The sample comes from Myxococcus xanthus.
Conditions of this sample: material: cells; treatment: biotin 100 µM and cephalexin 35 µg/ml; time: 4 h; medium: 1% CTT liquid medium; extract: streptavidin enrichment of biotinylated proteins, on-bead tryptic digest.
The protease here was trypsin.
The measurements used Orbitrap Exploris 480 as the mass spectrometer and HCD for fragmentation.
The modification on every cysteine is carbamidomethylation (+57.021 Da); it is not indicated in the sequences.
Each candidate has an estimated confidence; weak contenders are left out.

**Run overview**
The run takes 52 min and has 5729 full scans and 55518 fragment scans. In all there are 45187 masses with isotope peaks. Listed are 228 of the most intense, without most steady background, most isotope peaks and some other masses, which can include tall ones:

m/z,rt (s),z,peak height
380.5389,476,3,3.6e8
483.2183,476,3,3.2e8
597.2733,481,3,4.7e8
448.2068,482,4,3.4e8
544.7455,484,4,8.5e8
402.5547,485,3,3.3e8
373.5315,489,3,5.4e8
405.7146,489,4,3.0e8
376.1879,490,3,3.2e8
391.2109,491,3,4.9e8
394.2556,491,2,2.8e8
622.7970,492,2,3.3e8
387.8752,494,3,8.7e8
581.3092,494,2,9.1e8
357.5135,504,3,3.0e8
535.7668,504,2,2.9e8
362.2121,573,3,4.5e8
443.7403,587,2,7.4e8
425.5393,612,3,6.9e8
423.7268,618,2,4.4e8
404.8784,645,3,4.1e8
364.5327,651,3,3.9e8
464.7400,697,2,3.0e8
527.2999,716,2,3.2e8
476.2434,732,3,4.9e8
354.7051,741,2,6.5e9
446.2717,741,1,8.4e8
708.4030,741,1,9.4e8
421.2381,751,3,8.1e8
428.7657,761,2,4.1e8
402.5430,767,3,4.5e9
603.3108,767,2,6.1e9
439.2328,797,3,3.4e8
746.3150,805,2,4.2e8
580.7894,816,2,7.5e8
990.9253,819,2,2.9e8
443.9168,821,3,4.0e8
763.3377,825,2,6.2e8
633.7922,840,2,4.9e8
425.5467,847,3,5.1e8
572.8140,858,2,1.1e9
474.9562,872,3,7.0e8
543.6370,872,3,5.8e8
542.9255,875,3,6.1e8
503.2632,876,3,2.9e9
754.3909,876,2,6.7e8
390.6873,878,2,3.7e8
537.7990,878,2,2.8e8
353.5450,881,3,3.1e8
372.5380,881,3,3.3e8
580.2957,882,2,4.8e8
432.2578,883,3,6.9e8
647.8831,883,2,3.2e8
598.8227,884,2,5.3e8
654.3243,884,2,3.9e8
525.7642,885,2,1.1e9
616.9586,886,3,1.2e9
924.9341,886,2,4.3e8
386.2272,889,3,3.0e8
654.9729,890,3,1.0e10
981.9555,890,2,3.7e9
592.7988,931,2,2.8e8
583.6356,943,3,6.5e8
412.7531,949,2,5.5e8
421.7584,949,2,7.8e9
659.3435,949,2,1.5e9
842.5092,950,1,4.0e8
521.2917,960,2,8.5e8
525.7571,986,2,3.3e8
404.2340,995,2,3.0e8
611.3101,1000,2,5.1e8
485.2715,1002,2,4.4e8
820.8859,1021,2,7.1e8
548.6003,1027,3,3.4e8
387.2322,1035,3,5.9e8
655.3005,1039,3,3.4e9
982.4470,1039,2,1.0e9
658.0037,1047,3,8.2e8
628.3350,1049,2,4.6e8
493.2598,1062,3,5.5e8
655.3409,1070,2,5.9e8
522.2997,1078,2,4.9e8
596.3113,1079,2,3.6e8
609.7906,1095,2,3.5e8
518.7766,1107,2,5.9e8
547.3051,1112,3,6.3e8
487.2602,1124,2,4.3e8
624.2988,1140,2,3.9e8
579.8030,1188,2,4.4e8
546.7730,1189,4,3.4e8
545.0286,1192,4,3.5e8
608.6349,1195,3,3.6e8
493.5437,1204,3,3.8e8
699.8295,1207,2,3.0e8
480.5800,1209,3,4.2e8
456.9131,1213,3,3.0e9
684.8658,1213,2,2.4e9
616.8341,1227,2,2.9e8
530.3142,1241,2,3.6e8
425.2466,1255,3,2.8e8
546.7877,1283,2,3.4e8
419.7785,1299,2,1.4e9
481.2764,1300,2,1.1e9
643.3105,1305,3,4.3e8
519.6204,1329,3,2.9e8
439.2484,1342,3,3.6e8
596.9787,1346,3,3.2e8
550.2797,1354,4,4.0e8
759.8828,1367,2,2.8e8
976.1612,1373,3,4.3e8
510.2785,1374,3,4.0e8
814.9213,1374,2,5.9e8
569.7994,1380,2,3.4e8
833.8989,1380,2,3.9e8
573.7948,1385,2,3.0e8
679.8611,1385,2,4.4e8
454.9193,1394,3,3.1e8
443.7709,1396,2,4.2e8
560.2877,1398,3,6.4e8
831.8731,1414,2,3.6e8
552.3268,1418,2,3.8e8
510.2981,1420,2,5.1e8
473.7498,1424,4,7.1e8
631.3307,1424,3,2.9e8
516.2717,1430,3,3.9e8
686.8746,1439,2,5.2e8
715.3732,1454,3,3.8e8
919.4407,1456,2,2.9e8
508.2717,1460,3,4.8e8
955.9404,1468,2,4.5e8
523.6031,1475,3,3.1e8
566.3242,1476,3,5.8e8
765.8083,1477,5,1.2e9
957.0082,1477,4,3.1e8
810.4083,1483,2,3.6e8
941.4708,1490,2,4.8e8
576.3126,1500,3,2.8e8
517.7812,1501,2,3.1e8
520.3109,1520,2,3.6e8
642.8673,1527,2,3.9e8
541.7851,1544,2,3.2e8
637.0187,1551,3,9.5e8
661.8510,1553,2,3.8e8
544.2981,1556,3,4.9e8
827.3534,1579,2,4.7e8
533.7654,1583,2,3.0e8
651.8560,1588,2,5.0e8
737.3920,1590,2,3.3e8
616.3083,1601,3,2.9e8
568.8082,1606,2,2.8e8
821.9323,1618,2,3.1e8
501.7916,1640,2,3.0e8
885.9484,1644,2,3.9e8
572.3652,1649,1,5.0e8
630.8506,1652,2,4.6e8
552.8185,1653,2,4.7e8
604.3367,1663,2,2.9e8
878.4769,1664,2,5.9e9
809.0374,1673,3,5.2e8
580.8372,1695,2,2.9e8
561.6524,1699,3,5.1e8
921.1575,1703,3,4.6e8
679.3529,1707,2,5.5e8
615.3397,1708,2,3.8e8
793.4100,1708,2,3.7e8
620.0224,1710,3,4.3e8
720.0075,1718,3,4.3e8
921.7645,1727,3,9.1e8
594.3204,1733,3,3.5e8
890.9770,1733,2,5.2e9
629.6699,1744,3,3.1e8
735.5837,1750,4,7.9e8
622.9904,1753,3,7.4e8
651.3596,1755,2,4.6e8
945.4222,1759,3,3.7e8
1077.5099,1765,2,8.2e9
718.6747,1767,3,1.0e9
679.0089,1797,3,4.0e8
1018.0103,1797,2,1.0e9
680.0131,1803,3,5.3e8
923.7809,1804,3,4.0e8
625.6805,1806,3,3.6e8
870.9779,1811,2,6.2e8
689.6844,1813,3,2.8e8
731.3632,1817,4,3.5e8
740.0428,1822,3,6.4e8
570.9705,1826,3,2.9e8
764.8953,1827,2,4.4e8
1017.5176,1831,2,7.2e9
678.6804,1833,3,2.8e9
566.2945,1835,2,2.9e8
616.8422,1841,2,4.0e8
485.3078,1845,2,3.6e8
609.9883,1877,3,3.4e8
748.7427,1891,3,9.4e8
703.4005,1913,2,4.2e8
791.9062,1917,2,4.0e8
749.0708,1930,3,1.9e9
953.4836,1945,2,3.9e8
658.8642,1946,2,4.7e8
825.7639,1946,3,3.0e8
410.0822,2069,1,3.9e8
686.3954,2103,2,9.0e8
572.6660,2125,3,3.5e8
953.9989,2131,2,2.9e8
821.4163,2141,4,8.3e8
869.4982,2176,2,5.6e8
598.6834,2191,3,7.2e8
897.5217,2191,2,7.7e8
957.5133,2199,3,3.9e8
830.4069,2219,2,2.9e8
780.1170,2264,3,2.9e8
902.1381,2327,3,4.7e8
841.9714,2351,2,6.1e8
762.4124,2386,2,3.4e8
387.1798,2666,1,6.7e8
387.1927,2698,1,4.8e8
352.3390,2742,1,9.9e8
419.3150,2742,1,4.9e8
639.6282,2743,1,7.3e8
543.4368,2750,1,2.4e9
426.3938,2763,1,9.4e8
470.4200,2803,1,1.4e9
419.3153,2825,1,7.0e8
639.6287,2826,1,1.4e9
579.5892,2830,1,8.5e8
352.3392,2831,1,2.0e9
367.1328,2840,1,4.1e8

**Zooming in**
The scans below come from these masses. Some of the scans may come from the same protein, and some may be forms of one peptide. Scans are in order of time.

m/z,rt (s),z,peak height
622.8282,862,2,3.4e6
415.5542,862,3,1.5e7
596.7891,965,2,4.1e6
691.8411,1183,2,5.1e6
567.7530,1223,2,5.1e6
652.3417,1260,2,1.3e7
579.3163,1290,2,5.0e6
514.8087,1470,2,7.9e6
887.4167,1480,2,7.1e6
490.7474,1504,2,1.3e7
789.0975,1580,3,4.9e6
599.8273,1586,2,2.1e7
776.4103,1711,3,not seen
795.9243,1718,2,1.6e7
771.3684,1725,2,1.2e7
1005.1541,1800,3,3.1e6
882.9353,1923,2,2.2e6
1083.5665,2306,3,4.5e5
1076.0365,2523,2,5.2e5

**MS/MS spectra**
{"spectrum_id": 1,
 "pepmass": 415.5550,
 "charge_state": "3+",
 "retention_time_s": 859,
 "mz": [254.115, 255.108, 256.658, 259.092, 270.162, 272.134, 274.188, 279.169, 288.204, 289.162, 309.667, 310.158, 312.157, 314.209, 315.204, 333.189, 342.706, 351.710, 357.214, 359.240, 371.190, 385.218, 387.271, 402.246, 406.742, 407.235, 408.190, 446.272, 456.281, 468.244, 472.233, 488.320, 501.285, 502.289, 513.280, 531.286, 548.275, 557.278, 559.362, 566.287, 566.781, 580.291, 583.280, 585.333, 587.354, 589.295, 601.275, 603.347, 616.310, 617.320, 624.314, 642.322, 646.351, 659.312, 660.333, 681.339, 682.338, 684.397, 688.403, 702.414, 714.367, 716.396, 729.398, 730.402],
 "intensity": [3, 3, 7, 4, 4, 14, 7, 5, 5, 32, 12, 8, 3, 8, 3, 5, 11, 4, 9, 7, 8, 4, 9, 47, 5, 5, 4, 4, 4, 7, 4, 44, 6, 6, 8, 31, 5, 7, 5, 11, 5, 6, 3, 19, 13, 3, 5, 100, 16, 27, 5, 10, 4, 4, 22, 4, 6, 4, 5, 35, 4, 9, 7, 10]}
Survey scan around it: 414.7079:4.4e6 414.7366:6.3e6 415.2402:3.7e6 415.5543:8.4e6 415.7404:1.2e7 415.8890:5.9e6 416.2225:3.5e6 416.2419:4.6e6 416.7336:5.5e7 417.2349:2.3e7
Peptide candidates:
1) LKDVEEELNR (0.99)
Protein: Serine--tRNA ligase (serS, Q1DAZ4)
Explained peaks: y2-NH3 (272.134) | y2 (289.162) | b3 (357.214) | y3-NH3 (385.218) | y3 (402.246) | b4 (456.281) | y4-H2O (513.280) | y4 (531.286) | y9-H2O++ (557.278) | y9++ (566.287) | y5-H2O (642.322) | y5 (660.333) | b6 (714.367)

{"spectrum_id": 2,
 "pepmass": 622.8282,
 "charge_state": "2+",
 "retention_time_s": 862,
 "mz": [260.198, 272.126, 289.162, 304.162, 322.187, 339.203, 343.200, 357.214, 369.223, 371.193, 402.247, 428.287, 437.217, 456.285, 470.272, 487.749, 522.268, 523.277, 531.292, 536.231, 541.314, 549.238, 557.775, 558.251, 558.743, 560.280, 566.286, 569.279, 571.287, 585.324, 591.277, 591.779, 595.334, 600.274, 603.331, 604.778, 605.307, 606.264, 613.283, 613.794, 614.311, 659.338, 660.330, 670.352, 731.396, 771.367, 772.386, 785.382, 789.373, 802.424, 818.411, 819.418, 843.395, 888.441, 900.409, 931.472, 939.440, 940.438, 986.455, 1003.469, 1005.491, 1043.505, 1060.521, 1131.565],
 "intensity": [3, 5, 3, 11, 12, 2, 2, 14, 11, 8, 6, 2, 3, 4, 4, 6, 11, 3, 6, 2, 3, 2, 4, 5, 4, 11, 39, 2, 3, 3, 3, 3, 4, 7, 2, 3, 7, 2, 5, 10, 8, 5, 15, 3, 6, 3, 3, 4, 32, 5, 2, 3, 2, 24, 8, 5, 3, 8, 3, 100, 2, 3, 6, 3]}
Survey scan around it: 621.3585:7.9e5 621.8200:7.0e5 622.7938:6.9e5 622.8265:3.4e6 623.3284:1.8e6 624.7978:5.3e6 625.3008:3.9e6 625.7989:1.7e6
Same neutral mass as scan 1, at another charge and at about the same time. Shared peaks include scan 1's b3, b4, y2, y3, y4, y5 and y9++.
Peptide candidates:
1) LKDVEEELNR (0.99)
Protein: Serine--tRNA ligase (serS, Q1DAZ4)
Explained peaks: y2 (289.162) | b3-H2O (339.203) | internal-KDV (343.200) | b3 (357.214) | y3 (402.247) | a4 (428.287) | b4 (456.285) | y4 (531.292) | y9-NH3++ (557.775) | y9++ (566.286) | b5 (585.324) | parent-NH3++ (614.311) | y5 (660.330) | y6-H2O (771.367) | y6 (789.373) | y7 (888.441) | y8 (1003.469) | y9 (1131.565)

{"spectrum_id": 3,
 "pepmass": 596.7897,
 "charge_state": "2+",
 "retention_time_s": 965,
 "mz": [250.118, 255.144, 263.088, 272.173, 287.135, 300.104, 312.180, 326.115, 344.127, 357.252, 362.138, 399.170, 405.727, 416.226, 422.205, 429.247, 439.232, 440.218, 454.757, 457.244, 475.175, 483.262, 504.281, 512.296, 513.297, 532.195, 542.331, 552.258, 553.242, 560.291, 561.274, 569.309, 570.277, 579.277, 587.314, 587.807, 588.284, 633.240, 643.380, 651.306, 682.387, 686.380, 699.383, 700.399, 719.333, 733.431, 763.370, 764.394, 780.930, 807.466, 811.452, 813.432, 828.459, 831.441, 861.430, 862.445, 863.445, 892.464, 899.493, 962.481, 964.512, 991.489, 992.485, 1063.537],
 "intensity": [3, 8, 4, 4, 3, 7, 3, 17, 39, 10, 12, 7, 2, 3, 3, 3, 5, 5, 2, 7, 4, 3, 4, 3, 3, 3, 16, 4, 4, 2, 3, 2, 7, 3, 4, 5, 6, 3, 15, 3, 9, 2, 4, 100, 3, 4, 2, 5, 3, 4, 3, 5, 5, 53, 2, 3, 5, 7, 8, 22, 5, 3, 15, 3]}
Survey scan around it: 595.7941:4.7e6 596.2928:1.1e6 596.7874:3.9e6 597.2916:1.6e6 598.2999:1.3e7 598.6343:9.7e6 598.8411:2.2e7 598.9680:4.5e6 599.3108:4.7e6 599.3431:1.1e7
Peptide candidates:
1) ETMMGTGQLPK (0.99)
Protein: Serine--tRNA ligase (serS, Q1DAZ4)
Explained peaks: internal-MM (263.088) | internal-TGQ (287.135) | b3-H2O (344.127) | y3 (357.252) | b3 (362.138) | y8++ (416.226) | b5-H2O (532.195) | y5 (542.331) | b6-H2O (633.240) | y6 (643.380) | y7-H2O (682.387) | y7 (700.399) | y8-H2O (813.432) | y8 (831.441) | y9 (962.481) | y10 (1063.537)

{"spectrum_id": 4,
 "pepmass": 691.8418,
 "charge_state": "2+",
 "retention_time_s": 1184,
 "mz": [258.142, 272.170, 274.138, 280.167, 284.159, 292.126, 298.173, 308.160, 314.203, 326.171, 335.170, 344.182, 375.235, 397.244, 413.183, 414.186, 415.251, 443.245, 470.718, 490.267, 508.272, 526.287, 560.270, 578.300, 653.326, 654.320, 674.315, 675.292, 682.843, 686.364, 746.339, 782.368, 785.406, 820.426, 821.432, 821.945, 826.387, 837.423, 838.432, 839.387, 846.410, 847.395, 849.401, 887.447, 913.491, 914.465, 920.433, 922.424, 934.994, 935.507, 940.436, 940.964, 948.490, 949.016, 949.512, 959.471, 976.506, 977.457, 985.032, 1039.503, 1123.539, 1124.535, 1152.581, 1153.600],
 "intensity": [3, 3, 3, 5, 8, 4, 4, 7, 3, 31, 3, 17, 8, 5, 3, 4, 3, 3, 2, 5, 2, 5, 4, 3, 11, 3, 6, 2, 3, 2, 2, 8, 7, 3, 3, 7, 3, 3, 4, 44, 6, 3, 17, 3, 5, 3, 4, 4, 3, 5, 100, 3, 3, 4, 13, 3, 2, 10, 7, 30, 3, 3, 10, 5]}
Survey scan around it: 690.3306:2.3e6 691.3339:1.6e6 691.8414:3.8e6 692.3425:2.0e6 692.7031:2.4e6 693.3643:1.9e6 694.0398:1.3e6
Peptide candidates:
1) ETLVTGEYDSLR (0.99)
Protein: DEAD-box ATP-dependent RNA helicase RhpA (deaD, Q1D5I0)
Explained peaks: internal-VTG (258.142) | b3-H2O (326.171) | b3 (344.182) | y3 (375.235) | b4 (443.245) | y8++ (470.718) | y4 (490.267) | b5-H2O (526.287) | y5 (653.326) | parent-H2O++ (682.843) | y6 (782.368) | y7 (839.387) | y8-H2O (922.424) | y8 (940.436) | y9 (1039.503) | y10 (1152.581)

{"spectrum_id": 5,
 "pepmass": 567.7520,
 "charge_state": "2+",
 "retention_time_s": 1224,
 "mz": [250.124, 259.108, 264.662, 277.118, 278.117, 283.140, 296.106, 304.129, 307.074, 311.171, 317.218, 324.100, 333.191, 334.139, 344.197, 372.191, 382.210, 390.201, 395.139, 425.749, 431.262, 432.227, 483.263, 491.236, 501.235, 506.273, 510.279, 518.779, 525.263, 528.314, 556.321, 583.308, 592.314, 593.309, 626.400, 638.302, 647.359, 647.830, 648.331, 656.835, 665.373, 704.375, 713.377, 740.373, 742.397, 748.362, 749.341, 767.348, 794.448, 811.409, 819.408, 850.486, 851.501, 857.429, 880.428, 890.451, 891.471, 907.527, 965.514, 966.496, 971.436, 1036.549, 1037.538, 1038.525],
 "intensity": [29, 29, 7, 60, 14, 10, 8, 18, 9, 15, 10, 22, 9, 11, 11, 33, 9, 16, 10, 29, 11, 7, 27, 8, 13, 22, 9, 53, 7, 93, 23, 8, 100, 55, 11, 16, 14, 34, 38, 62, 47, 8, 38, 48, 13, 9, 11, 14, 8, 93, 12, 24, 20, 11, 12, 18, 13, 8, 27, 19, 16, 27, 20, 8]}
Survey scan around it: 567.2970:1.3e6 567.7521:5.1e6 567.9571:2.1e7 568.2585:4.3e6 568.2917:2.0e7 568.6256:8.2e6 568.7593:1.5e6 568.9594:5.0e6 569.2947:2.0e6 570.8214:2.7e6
Peptide candidates:
1) YCAFSPSFR (0.90)
Protein: Serine--tRNA ligase (serS, Q1DAZ4)
Explained peaks: a2 (296.106) | b2 (324.100) | b3 (395.139) | y4 (506.273) | y5 (593.309) | y6 (740.373) | y7 (811.409) | y8 (971.436)
Apparently also in the isolation window: EFLEFADGKHPNVAK, 3+, precursor 567.96. Ions: b2 (277.118) | y3 (317.218) | b3 (390.201) | y4 (431.262) | y5 (528.314) | y6 (665.373) | y8 (850.486) | y9 (965.514) | y10 (1036.549)

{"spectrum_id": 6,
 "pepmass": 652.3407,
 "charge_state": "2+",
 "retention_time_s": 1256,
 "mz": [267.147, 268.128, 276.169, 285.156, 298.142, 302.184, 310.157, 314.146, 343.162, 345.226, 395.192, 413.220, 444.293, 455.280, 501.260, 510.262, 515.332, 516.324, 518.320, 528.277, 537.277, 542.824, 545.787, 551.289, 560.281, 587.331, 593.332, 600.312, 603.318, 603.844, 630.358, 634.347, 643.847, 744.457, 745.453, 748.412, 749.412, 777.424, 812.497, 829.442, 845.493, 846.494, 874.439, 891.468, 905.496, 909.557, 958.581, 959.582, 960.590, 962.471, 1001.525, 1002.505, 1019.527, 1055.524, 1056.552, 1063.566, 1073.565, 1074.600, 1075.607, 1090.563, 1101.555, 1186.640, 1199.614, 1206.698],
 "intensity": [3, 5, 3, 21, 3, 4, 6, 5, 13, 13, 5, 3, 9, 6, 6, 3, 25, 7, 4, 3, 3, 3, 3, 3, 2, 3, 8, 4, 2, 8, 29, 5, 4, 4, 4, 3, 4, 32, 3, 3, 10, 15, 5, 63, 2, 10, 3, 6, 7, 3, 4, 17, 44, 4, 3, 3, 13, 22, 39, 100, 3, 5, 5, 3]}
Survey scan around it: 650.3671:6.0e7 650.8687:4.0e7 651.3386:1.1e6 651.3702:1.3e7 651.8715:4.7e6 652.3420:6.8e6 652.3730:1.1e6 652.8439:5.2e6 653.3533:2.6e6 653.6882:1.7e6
Peptide candidates:
1) NVAQNFDAVVAR (0.99)
Protein: Serine--tRNA ligase (serS, Q1DAZ4)
Explained peaks: b3-H2O (267.147) | b3-NH3 (268.128) | b3 (285.156) | internal-AQN (314.146) | y3 (345.226) | y4 (444.293) | y9-H2O++ (501.260) | y9++ (510.262) | y5 (515.332) | y10-NH3++ (537.277) | y10++ (545.787) | y6 (630.358) | y7 (777.424) | y8-NH3 (874.439) | y8 (891.468) | y9-H2O (1001.525) | y9-NH3 (1002.505) | y9 (1019.527) | y10 (1090.563)

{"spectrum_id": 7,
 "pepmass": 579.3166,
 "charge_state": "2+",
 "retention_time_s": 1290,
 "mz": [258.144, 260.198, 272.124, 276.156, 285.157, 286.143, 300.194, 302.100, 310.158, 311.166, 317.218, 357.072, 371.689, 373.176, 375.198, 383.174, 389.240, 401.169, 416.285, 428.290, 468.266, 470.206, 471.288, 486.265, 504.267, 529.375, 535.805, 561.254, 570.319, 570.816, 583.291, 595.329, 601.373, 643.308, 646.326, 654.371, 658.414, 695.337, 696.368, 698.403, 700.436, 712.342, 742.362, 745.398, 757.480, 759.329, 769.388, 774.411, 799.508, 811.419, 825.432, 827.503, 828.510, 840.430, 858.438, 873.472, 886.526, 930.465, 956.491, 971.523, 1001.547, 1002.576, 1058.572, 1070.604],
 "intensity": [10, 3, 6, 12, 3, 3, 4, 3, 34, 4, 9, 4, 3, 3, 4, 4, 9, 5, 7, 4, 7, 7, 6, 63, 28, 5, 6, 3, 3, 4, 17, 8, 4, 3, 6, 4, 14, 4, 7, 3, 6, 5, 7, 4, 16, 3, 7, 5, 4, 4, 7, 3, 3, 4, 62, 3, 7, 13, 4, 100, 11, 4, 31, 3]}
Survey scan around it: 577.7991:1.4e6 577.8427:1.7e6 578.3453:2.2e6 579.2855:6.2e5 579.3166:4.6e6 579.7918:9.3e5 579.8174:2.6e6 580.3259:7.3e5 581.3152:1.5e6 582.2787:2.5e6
Peptide candidates:
1) SVLK(+226.08)DIEK (0.90)
Protein: Ribosome-recycling factor (frr, Q1D1I2)
Explained peaks: y2-H2O (258.144) | y2 (276.156) | b3 (300.194) | y3 (389.240) | internal-LK(+226.08) (468.266) | internal-K(+226.08)D (470.206) | y6++ (486.265) | y4 (504.267) | y7++ (535.805) | parent-H2O++ (570.319) | parent-H2O++ M+1 (570.816) | internal-LK(+226.08)D (583.291) | b4 (654.371) | b5 (769.388) | y5-H2O (840.430) | y5 (858.438) | y6 (971.523) | y7 (1070.604)

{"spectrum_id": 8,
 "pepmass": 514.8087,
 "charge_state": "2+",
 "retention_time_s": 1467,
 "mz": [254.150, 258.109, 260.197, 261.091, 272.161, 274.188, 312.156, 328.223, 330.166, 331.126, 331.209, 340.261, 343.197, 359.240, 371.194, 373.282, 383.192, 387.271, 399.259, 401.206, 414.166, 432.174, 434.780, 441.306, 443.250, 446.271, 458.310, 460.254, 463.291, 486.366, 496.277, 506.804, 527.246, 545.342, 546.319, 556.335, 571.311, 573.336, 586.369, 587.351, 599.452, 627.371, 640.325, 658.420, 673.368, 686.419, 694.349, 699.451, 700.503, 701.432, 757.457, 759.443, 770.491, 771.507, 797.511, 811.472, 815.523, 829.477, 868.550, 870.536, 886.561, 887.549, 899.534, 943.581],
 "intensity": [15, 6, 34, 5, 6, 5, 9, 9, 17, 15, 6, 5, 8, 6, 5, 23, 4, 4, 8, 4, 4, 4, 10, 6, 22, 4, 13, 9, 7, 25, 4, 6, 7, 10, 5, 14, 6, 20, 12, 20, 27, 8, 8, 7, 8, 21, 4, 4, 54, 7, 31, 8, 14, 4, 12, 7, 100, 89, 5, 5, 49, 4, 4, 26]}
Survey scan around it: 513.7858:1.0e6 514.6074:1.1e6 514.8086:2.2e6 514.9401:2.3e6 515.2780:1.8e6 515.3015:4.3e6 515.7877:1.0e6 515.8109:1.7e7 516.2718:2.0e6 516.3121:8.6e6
Peptide candidates:
1) ASIAILEGVR (0.90)
Protein: Ribosome-recycling factor (frr, Q1D1I2)
Explained peaks: b3-H2O (254.150) | b3 (272.161) | y2 (274.188) | y3 (331.209) | b4 (343.197) | y4 (460.254) | y5 (573.336) | y6 (686.419) | y7 (757.457) | y8 (870.536)

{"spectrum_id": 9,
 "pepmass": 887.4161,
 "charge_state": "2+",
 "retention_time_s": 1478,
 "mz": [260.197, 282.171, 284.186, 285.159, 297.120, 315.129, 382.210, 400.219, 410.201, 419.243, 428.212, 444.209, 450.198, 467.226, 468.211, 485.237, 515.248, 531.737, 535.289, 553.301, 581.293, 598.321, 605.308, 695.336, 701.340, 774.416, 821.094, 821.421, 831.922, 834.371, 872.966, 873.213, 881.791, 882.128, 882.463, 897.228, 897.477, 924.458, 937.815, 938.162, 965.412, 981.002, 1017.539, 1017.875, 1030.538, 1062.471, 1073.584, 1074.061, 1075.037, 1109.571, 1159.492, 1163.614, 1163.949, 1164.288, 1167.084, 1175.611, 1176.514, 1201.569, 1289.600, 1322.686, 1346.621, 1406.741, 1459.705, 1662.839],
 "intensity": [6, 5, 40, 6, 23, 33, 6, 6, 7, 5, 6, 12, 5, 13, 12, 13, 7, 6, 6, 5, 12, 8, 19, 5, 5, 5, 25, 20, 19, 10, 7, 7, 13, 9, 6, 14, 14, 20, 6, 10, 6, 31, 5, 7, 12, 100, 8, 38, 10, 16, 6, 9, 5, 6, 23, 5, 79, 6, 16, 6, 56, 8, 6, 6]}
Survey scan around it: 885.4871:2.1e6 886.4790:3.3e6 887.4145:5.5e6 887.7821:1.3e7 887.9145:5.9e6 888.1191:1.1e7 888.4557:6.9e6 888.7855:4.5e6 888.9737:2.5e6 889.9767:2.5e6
Peptide candidates:
1) EANLGINPMNDGEMIR (0.99)
Protein: Ribosome-recycling factor (frr, Q1D1I2)
Explained peaks: b3-H2O (297.120) | b3 (315.129) | internal-GINP (382.210) | a4 (400.219) | b4-H2O (410.201) | y3 (419.243) | b4 (428.212) | b5-H2O (467.226) | b5-NH3 (468.211) | b5 (485.237) | y9++ (531.737) | b6-NH3 (581.293) | b6 (598.321) | y5 (605.308) | b7-NH3 (695.336) | y7 (834.371) | y8 (965.412) | y9 (1062.471) | y10-NH3 (1159.492) | y10 (1176.514) | y11 (1289.600) | y12 (1346.621) | y13 (1459.705)

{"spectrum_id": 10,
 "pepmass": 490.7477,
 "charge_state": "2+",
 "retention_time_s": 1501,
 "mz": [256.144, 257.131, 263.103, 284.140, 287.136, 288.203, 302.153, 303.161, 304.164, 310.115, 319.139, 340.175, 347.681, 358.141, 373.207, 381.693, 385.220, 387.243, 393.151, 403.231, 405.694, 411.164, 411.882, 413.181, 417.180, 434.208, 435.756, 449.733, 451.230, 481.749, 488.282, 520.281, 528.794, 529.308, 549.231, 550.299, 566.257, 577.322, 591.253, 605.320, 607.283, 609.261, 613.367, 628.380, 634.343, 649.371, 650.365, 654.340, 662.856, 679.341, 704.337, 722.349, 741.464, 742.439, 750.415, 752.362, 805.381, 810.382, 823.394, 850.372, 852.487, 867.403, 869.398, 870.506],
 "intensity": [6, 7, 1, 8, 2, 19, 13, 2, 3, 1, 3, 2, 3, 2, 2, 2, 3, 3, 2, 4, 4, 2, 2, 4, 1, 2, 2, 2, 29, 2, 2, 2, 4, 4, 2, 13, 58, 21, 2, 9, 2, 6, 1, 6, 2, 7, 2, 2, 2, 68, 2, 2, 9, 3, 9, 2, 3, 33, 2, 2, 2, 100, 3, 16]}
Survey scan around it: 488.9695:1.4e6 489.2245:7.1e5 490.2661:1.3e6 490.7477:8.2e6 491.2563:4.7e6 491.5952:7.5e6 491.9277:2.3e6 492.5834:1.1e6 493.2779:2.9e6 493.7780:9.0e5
Peptide candidates:
1) LGMLDFER (0.99)
Protein: Serine--tRNA ligase (serS, Q1DAZ4)
Explained peaks: internal-DF (263.103) | b3-H2O (284.140) | y2-NH3 (287.136) | b3 (302.153) | y2 (304.164) | y5++ (340.175) | y6++ (405.694) | internal-GMLD (417.180) | y7++ (434.208) | y3 (451.230) | y4-NH3 (549.231) | y4 (566.257) | y5 (679.341) | y6 (810.382) | y7-NH3 (850.372) | y7 (867.403)

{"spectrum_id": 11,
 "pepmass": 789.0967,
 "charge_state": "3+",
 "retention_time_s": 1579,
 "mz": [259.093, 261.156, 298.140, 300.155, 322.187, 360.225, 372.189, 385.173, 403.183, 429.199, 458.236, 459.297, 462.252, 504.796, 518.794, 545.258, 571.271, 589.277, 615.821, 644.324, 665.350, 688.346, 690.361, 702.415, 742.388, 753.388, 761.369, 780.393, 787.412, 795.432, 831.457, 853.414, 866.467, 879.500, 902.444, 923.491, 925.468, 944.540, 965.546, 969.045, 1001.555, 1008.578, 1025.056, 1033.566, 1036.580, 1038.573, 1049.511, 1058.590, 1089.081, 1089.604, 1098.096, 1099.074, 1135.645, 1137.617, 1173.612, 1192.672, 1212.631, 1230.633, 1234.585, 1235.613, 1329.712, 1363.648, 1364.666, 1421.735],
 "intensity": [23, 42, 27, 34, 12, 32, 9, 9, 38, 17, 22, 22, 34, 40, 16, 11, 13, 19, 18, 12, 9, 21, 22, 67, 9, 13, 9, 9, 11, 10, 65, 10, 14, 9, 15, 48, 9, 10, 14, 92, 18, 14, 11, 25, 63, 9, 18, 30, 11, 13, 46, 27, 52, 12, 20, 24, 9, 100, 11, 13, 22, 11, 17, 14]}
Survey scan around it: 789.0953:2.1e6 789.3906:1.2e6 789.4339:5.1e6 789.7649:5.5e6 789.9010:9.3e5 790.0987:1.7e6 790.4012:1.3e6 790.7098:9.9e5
Peptide candidates: no reliable match

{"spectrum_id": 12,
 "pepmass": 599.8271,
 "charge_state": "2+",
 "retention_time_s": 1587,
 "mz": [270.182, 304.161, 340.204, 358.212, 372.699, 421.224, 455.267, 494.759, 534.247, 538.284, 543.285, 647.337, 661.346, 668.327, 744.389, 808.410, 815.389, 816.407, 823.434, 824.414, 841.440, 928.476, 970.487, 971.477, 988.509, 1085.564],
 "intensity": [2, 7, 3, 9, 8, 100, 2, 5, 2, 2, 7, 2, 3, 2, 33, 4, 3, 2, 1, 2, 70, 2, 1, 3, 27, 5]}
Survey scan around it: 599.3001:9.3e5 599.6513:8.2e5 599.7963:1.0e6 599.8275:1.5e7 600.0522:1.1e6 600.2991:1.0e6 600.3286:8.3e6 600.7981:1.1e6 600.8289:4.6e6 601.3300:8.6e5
Peptide candidates:
1) LPFPPLTEER (0.99)
Protein: Ribosome-recycling factor (frr, Q1D1I2)
Explained peaks: y2 (304.161) | b3-H2O (340.204) | b3 (358.212) | y6++ (372.699) | y7++ (421.224) | b4 (455.267) | y8++ (494.759) | y4 (534.247) | internal-PPLTE (538.284) | y9++ (543.285) | y5 (647.337) | y6 (744.389) | y7-H2O (823.434) | y7-NH3 (824.414) | y7 (841.440) | y8-NH3 (971.477) | y8 (988.509) | y9 (1085.564)

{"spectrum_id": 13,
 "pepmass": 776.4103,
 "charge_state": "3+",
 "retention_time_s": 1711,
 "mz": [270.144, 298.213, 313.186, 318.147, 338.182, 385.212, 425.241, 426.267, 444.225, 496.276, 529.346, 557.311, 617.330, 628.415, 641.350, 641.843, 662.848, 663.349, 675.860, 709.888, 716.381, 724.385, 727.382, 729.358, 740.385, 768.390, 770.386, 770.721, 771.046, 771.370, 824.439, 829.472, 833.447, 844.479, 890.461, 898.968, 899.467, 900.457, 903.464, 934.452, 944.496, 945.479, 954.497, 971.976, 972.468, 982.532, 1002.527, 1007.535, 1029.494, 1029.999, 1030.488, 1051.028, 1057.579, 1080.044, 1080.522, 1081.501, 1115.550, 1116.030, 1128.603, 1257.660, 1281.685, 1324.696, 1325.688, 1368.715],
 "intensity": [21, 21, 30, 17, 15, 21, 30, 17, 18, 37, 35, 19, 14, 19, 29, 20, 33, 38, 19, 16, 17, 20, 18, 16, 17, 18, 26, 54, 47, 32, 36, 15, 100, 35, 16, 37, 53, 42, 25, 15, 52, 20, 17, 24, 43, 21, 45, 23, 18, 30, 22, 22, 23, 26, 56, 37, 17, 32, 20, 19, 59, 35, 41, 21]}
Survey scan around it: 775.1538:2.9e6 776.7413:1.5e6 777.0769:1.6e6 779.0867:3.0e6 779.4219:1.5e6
Peptide candidates:
1) KSQPEGIYVPGYYSEVGIIAR via the M+1 peak (0.90)
Protein: ABC transporter substrate-binding protein (HNV28_07330, A0A7Y4IF47)
Explained peaks: y5 (529.346) | y6 (628.415) | y12++ (662.848) | y12++ M+1 (663.349) | b7 (740.385) | parent-NH3+++ (770.386) | parent-NH3+++ M+1 (770.721) | y8 (844.479) | b8 (903.464) | b9 (1002.527) | y9 (1007.535) | y12 (1324.696) | y12 M+1 (1325.688)

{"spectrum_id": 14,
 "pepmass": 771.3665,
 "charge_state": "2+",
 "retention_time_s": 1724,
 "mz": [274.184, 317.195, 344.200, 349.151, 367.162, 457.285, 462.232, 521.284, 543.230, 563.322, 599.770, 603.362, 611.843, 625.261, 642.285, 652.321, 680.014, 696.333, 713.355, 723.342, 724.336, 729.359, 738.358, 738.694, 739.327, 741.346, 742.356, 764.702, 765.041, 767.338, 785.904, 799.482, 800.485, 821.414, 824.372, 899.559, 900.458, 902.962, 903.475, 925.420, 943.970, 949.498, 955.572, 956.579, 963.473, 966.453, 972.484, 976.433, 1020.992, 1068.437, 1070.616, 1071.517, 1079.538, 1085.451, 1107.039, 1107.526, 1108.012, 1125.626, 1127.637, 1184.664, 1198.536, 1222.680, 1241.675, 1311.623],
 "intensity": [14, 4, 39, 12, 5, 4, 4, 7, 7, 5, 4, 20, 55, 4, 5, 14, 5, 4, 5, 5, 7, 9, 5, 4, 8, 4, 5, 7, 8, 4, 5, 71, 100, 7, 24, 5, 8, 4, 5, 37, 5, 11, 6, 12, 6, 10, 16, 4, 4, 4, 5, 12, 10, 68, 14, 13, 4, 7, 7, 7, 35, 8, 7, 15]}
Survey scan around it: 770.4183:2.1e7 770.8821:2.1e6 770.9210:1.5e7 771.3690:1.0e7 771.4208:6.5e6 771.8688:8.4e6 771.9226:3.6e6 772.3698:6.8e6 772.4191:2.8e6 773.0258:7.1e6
Peptide candidates:
1) VMLLCTGDMGFAAR (0.99)
Protein: Serine--tRNA ligase (serS, Q1DAZ4)
Explained peaks: y3 (317.195) | b3 (344.200) | b4 (457.285) | y5 (521.284) | y10++ (543.230) | y11++ (599.770) | y6 (652.321) | y8 (824.372) | y9 (925.420) | y10 (1085.451) | y11 (1198.536) | y12 (1311.623)
Apparently also in the isolation window: LDAGGGNGVPVPFALR, 2+, precursor 770.42. Ions: y5 (603.362) | b8 (642.285) | y7 (799.482) | y9 (955.572)

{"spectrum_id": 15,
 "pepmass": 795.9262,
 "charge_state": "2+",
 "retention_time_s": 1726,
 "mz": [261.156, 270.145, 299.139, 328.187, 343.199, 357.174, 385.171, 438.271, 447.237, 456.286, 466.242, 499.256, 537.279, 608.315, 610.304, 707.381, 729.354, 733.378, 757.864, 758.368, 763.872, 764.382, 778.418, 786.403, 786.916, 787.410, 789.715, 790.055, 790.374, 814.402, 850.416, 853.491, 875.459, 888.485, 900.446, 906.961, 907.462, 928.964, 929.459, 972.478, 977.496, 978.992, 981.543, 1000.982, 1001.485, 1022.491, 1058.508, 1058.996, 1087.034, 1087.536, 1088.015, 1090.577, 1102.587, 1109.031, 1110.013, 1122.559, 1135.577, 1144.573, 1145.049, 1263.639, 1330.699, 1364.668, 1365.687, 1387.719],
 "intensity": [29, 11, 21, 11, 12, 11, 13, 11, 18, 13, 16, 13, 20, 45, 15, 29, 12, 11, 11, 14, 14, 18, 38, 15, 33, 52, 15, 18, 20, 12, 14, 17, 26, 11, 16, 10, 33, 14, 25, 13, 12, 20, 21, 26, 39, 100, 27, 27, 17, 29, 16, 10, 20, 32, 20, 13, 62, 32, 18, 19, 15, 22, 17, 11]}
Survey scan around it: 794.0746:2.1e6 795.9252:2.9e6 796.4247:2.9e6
Peptide candidates:
1) LLTQIDEAVAAYQR (0.99)
Protein: PilG (pilG, O30384)
Explained peaks: internal-LTQ (343.199) | b4-H2O (438.271) | b4 (456.286) | y3 (466.242) | y4 (537.279) | y5 (608.315) | y6 (707.381) | y7 (778.418) | parent-H2O++ (786.916) | parent-NH3++ (787.410) | y8 (907.462) | y9 (1022.491) | y10 (1135.577) | y11 (1263.639) | y12 (1364.668)

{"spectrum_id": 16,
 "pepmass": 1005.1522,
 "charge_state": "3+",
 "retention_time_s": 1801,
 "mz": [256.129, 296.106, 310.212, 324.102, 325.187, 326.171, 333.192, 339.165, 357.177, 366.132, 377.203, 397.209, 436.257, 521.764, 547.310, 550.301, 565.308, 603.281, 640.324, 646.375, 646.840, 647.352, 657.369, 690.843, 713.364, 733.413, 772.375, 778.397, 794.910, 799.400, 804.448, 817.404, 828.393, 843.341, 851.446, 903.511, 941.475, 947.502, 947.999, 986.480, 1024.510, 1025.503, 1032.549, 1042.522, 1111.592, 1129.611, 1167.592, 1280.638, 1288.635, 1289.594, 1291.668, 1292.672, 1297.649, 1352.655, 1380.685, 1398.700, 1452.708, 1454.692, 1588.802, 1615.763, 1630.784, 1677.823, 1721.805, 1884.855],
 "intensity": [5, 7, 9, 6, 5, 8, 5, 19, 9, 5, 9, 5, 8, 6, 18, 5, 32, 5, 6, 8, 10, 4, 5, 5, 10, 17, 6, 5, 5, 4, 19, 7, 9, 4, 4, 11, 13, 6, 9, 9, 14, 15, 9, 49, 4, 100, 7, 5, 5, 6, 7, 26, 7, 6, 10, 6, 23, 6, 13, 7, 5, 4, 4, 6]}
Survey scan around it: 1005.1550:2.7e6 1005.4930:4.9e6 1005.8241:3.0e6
Peptide candidates: no reliable match

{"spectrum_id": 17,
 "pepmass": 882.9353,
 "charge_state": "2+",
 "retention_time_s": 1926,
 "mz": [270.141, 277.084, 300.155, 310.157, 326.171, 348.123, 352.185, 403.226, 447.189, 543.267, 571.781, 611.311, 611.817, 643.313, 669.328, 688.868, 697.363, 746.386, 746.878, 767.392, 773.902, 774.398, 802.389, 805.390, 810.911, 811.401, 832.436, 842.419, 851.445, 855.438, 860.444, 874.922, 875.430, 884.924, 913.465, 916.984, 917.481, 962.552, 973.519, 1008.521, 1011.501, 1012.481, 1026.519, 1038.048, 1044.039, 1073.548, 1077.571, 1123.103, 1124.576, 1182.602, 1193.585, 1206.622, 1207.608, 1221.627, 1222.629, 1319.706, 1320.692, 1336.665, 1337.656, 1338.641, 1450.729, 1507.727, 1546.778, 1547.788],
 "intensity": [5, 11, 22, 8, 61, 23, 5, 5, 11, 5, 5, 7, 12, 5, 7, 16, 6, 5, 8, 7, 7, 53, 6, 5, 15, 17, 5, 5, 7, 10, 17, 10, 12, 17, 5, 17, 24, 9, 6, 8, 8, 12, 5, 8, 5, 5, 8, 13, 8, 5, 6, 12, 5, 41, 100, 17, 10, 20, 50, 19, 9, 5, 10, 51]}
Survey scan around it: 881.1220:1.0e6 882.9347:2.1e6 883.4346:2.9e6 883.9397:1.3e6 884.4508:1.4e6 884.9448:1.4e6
Peptide candidates:
1) AM(+15.99)PIDPLEGQFFIDR (0.90)
Protein: PilG (pilG, O30384)
Explained peaks: y3 (403.226) | y10++ (611.311) | y5 (697.363) | y13++ (773.902) | y8 (1011.501) | y9 (1124.576) | y10 (1221.627) | y11 (1336.665) | y13 (1546.778)

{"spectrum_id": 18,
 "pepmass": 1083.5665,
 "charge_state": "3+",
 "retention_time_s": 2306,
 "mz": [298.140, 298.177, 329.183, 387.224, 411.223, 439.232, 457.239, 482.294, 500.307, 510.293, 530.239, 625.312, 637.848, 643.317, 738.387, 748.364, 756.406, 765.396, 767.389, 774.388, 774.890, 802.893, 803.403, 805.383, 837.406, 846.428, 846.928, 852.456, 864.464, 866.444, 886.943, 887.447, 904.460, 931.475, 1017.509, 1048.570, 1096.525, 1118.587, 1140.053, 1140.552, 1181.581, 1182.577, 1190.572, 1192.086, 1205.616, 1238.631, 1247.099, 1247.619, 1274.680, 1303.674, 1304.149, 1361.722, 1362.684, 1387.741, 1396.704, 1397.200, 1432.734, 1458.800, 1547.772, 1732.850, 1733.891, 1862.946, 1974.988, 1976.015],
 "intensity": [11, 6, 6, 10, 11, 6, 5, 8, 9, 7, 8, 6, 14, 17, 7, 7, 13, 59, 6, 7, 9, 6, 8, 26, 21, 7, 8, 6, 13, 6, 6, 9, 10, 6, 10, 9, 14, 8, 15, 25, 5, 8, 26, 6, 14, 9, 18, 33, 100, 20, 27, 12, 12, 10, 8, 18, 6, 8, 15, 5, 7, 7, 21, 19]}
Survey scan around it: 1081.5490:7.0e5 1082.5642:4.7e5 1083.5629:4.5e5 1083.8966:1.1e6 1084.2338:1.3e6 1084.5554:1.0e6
Peptide candidates:
1) TTIAILENYQREDGSVAIPEALVPYMGGLK (0.90)
Protein: Serine--tRNA ligase (serS, Q1DAZ4)
Explained peaks: internal-PEA (298.140) | b3-H2O (298.177) | b4 (387.224) | internal-AIPE (411.223) | b5-H2O (482.294) | b5 (500.307) | internal-PEALV (510.293) | y12++ (637.848) | y7-NH3 (748.364) | y7 (765.396) | b13++ (774.388) | b13++ M+1 (774.890) | b14++ (802.893) | b15-H2O++ (837.406) | b15++ (846.428) | b15++ M+1 (846.928) | y8 (864.464) | b16-H2O++ (886.943) | b16-NH3++ (887.447) | b17++ (931.475) | y10 (1048.570) | y12 (1274.680) | y13 (1387.741) | b12 (1432.734) | y14 (1458.800) | b13 (1547.772) | b18 (1974.988)

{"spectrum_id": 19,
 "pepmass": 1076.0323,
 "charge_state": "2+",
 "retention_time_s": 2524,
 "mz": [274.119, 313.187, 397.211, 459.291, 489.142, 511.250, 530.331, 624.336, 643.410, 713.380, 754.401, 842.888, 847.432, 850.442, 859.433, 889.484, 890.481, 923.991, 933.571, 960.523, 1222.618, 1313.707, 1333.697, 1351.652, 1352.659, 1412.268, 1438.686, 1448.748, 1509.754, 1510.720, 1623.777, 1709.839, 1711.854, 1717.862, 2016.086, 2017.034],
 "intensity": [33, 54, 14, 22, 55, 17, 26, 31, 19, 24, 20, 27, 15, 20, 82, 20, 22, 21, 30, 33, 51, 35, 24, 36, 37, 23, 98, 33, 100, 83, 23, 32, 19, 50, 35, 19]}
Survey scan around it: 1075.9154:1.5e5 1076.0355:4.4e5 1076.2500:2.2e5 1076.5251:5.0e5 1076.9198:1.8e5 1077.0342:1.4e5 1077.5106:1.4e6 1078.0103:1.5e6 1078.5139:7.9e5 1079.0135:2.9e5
Peptide candidates:
1) NVVESLASEFDAMDIAAAAVK (0.99)
Protein: DEAD-box ATP-dependent RNA helicase RhpA (deaD, Q1D5I0)
Explained peaks: b3 (313.187) | y5 (459.291) | b5-H2O (511.250) | y6 (530.331) | b6-H2O (624.336) | y7 (643.410) | b7 (713.380) | y9 (889.484) | y9 M+1 (890.481) | y10 (960.523) | y12 (1222.618) | y13 (1351.652) | y13 M+1 (1352.659) | y14 (1438.686) | y15 (1509.754) | y17 (1709.839)

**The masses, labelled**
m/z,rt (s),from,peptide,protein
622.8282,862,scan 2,LKDVEEELNR,serS
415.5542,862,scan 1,LKDVEEELNR,serS
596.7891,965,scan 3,ETMMGTGQLPK,serS
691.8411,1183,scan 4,ETLVTGEYDSLR,deaD
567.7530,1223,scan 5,YCAFSPSFR,serS
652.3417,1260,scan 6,NVAQNFDAVVAR,serS
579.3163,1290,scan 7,SVLK(+226.08)DIEK,frr
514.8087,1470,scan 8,ASIAILEGVR,frr
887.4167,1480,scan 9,EANLGINPMNDGEMIR,frr
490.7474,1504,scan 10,LGMLDFER,serS
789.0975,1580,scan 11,not assigned,-
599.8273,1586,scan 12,LPFPPLTEER,frr
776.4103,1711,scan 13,KSQPEGIYVPGYYSEVGIIAR via the M+1 peak,ABC transporter substrate-binding protein (A0A7Y4IF47)
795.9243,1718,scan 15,LLTQIDEAVAAYQR,pilG
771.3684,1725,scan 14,VMLLCTGDMGFAAR,serS
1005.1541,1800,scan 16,not assigned,-
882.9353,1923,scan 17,AM(+15.99)PIDPLEGQFFIDR,pilG
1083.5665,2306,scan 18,TTIAILENYQREDGSVAIPEALVPYMGGLK,serS
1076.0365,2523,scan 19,NVVESLASEFDAMDIAAAAVK,deaD

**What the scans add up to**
- Scans 1, 2, 3, 5, 6, 10, 14 and 18: 7 peptides of Serine--tRNA ligase (serS, Q1DAZ4). These scans cover residues 6-17, 90-99, 147-154, 202-212, 254-262, 319-332 and 392-421 of its 426 residues.
- Scans 4 and 19: 2 peptides of DEAD-box ATP-dependent RNA helicase RhpA (deaD, Q1D5I0). These scans cover residues 436-468 of its 602 residues.
- Scans 7, 8, 9 and 12: 4 peptides of Ribosome-recycling factor (frr, Q1D1I2). These scans cover residues 32-41, 73-80 and 84-109 of its 185 residues.
- Scans 15 and 17: 2 peptides of PilG (pilG, O30384). These scans cover residues 242-255 and 275-289 of its 331 residues.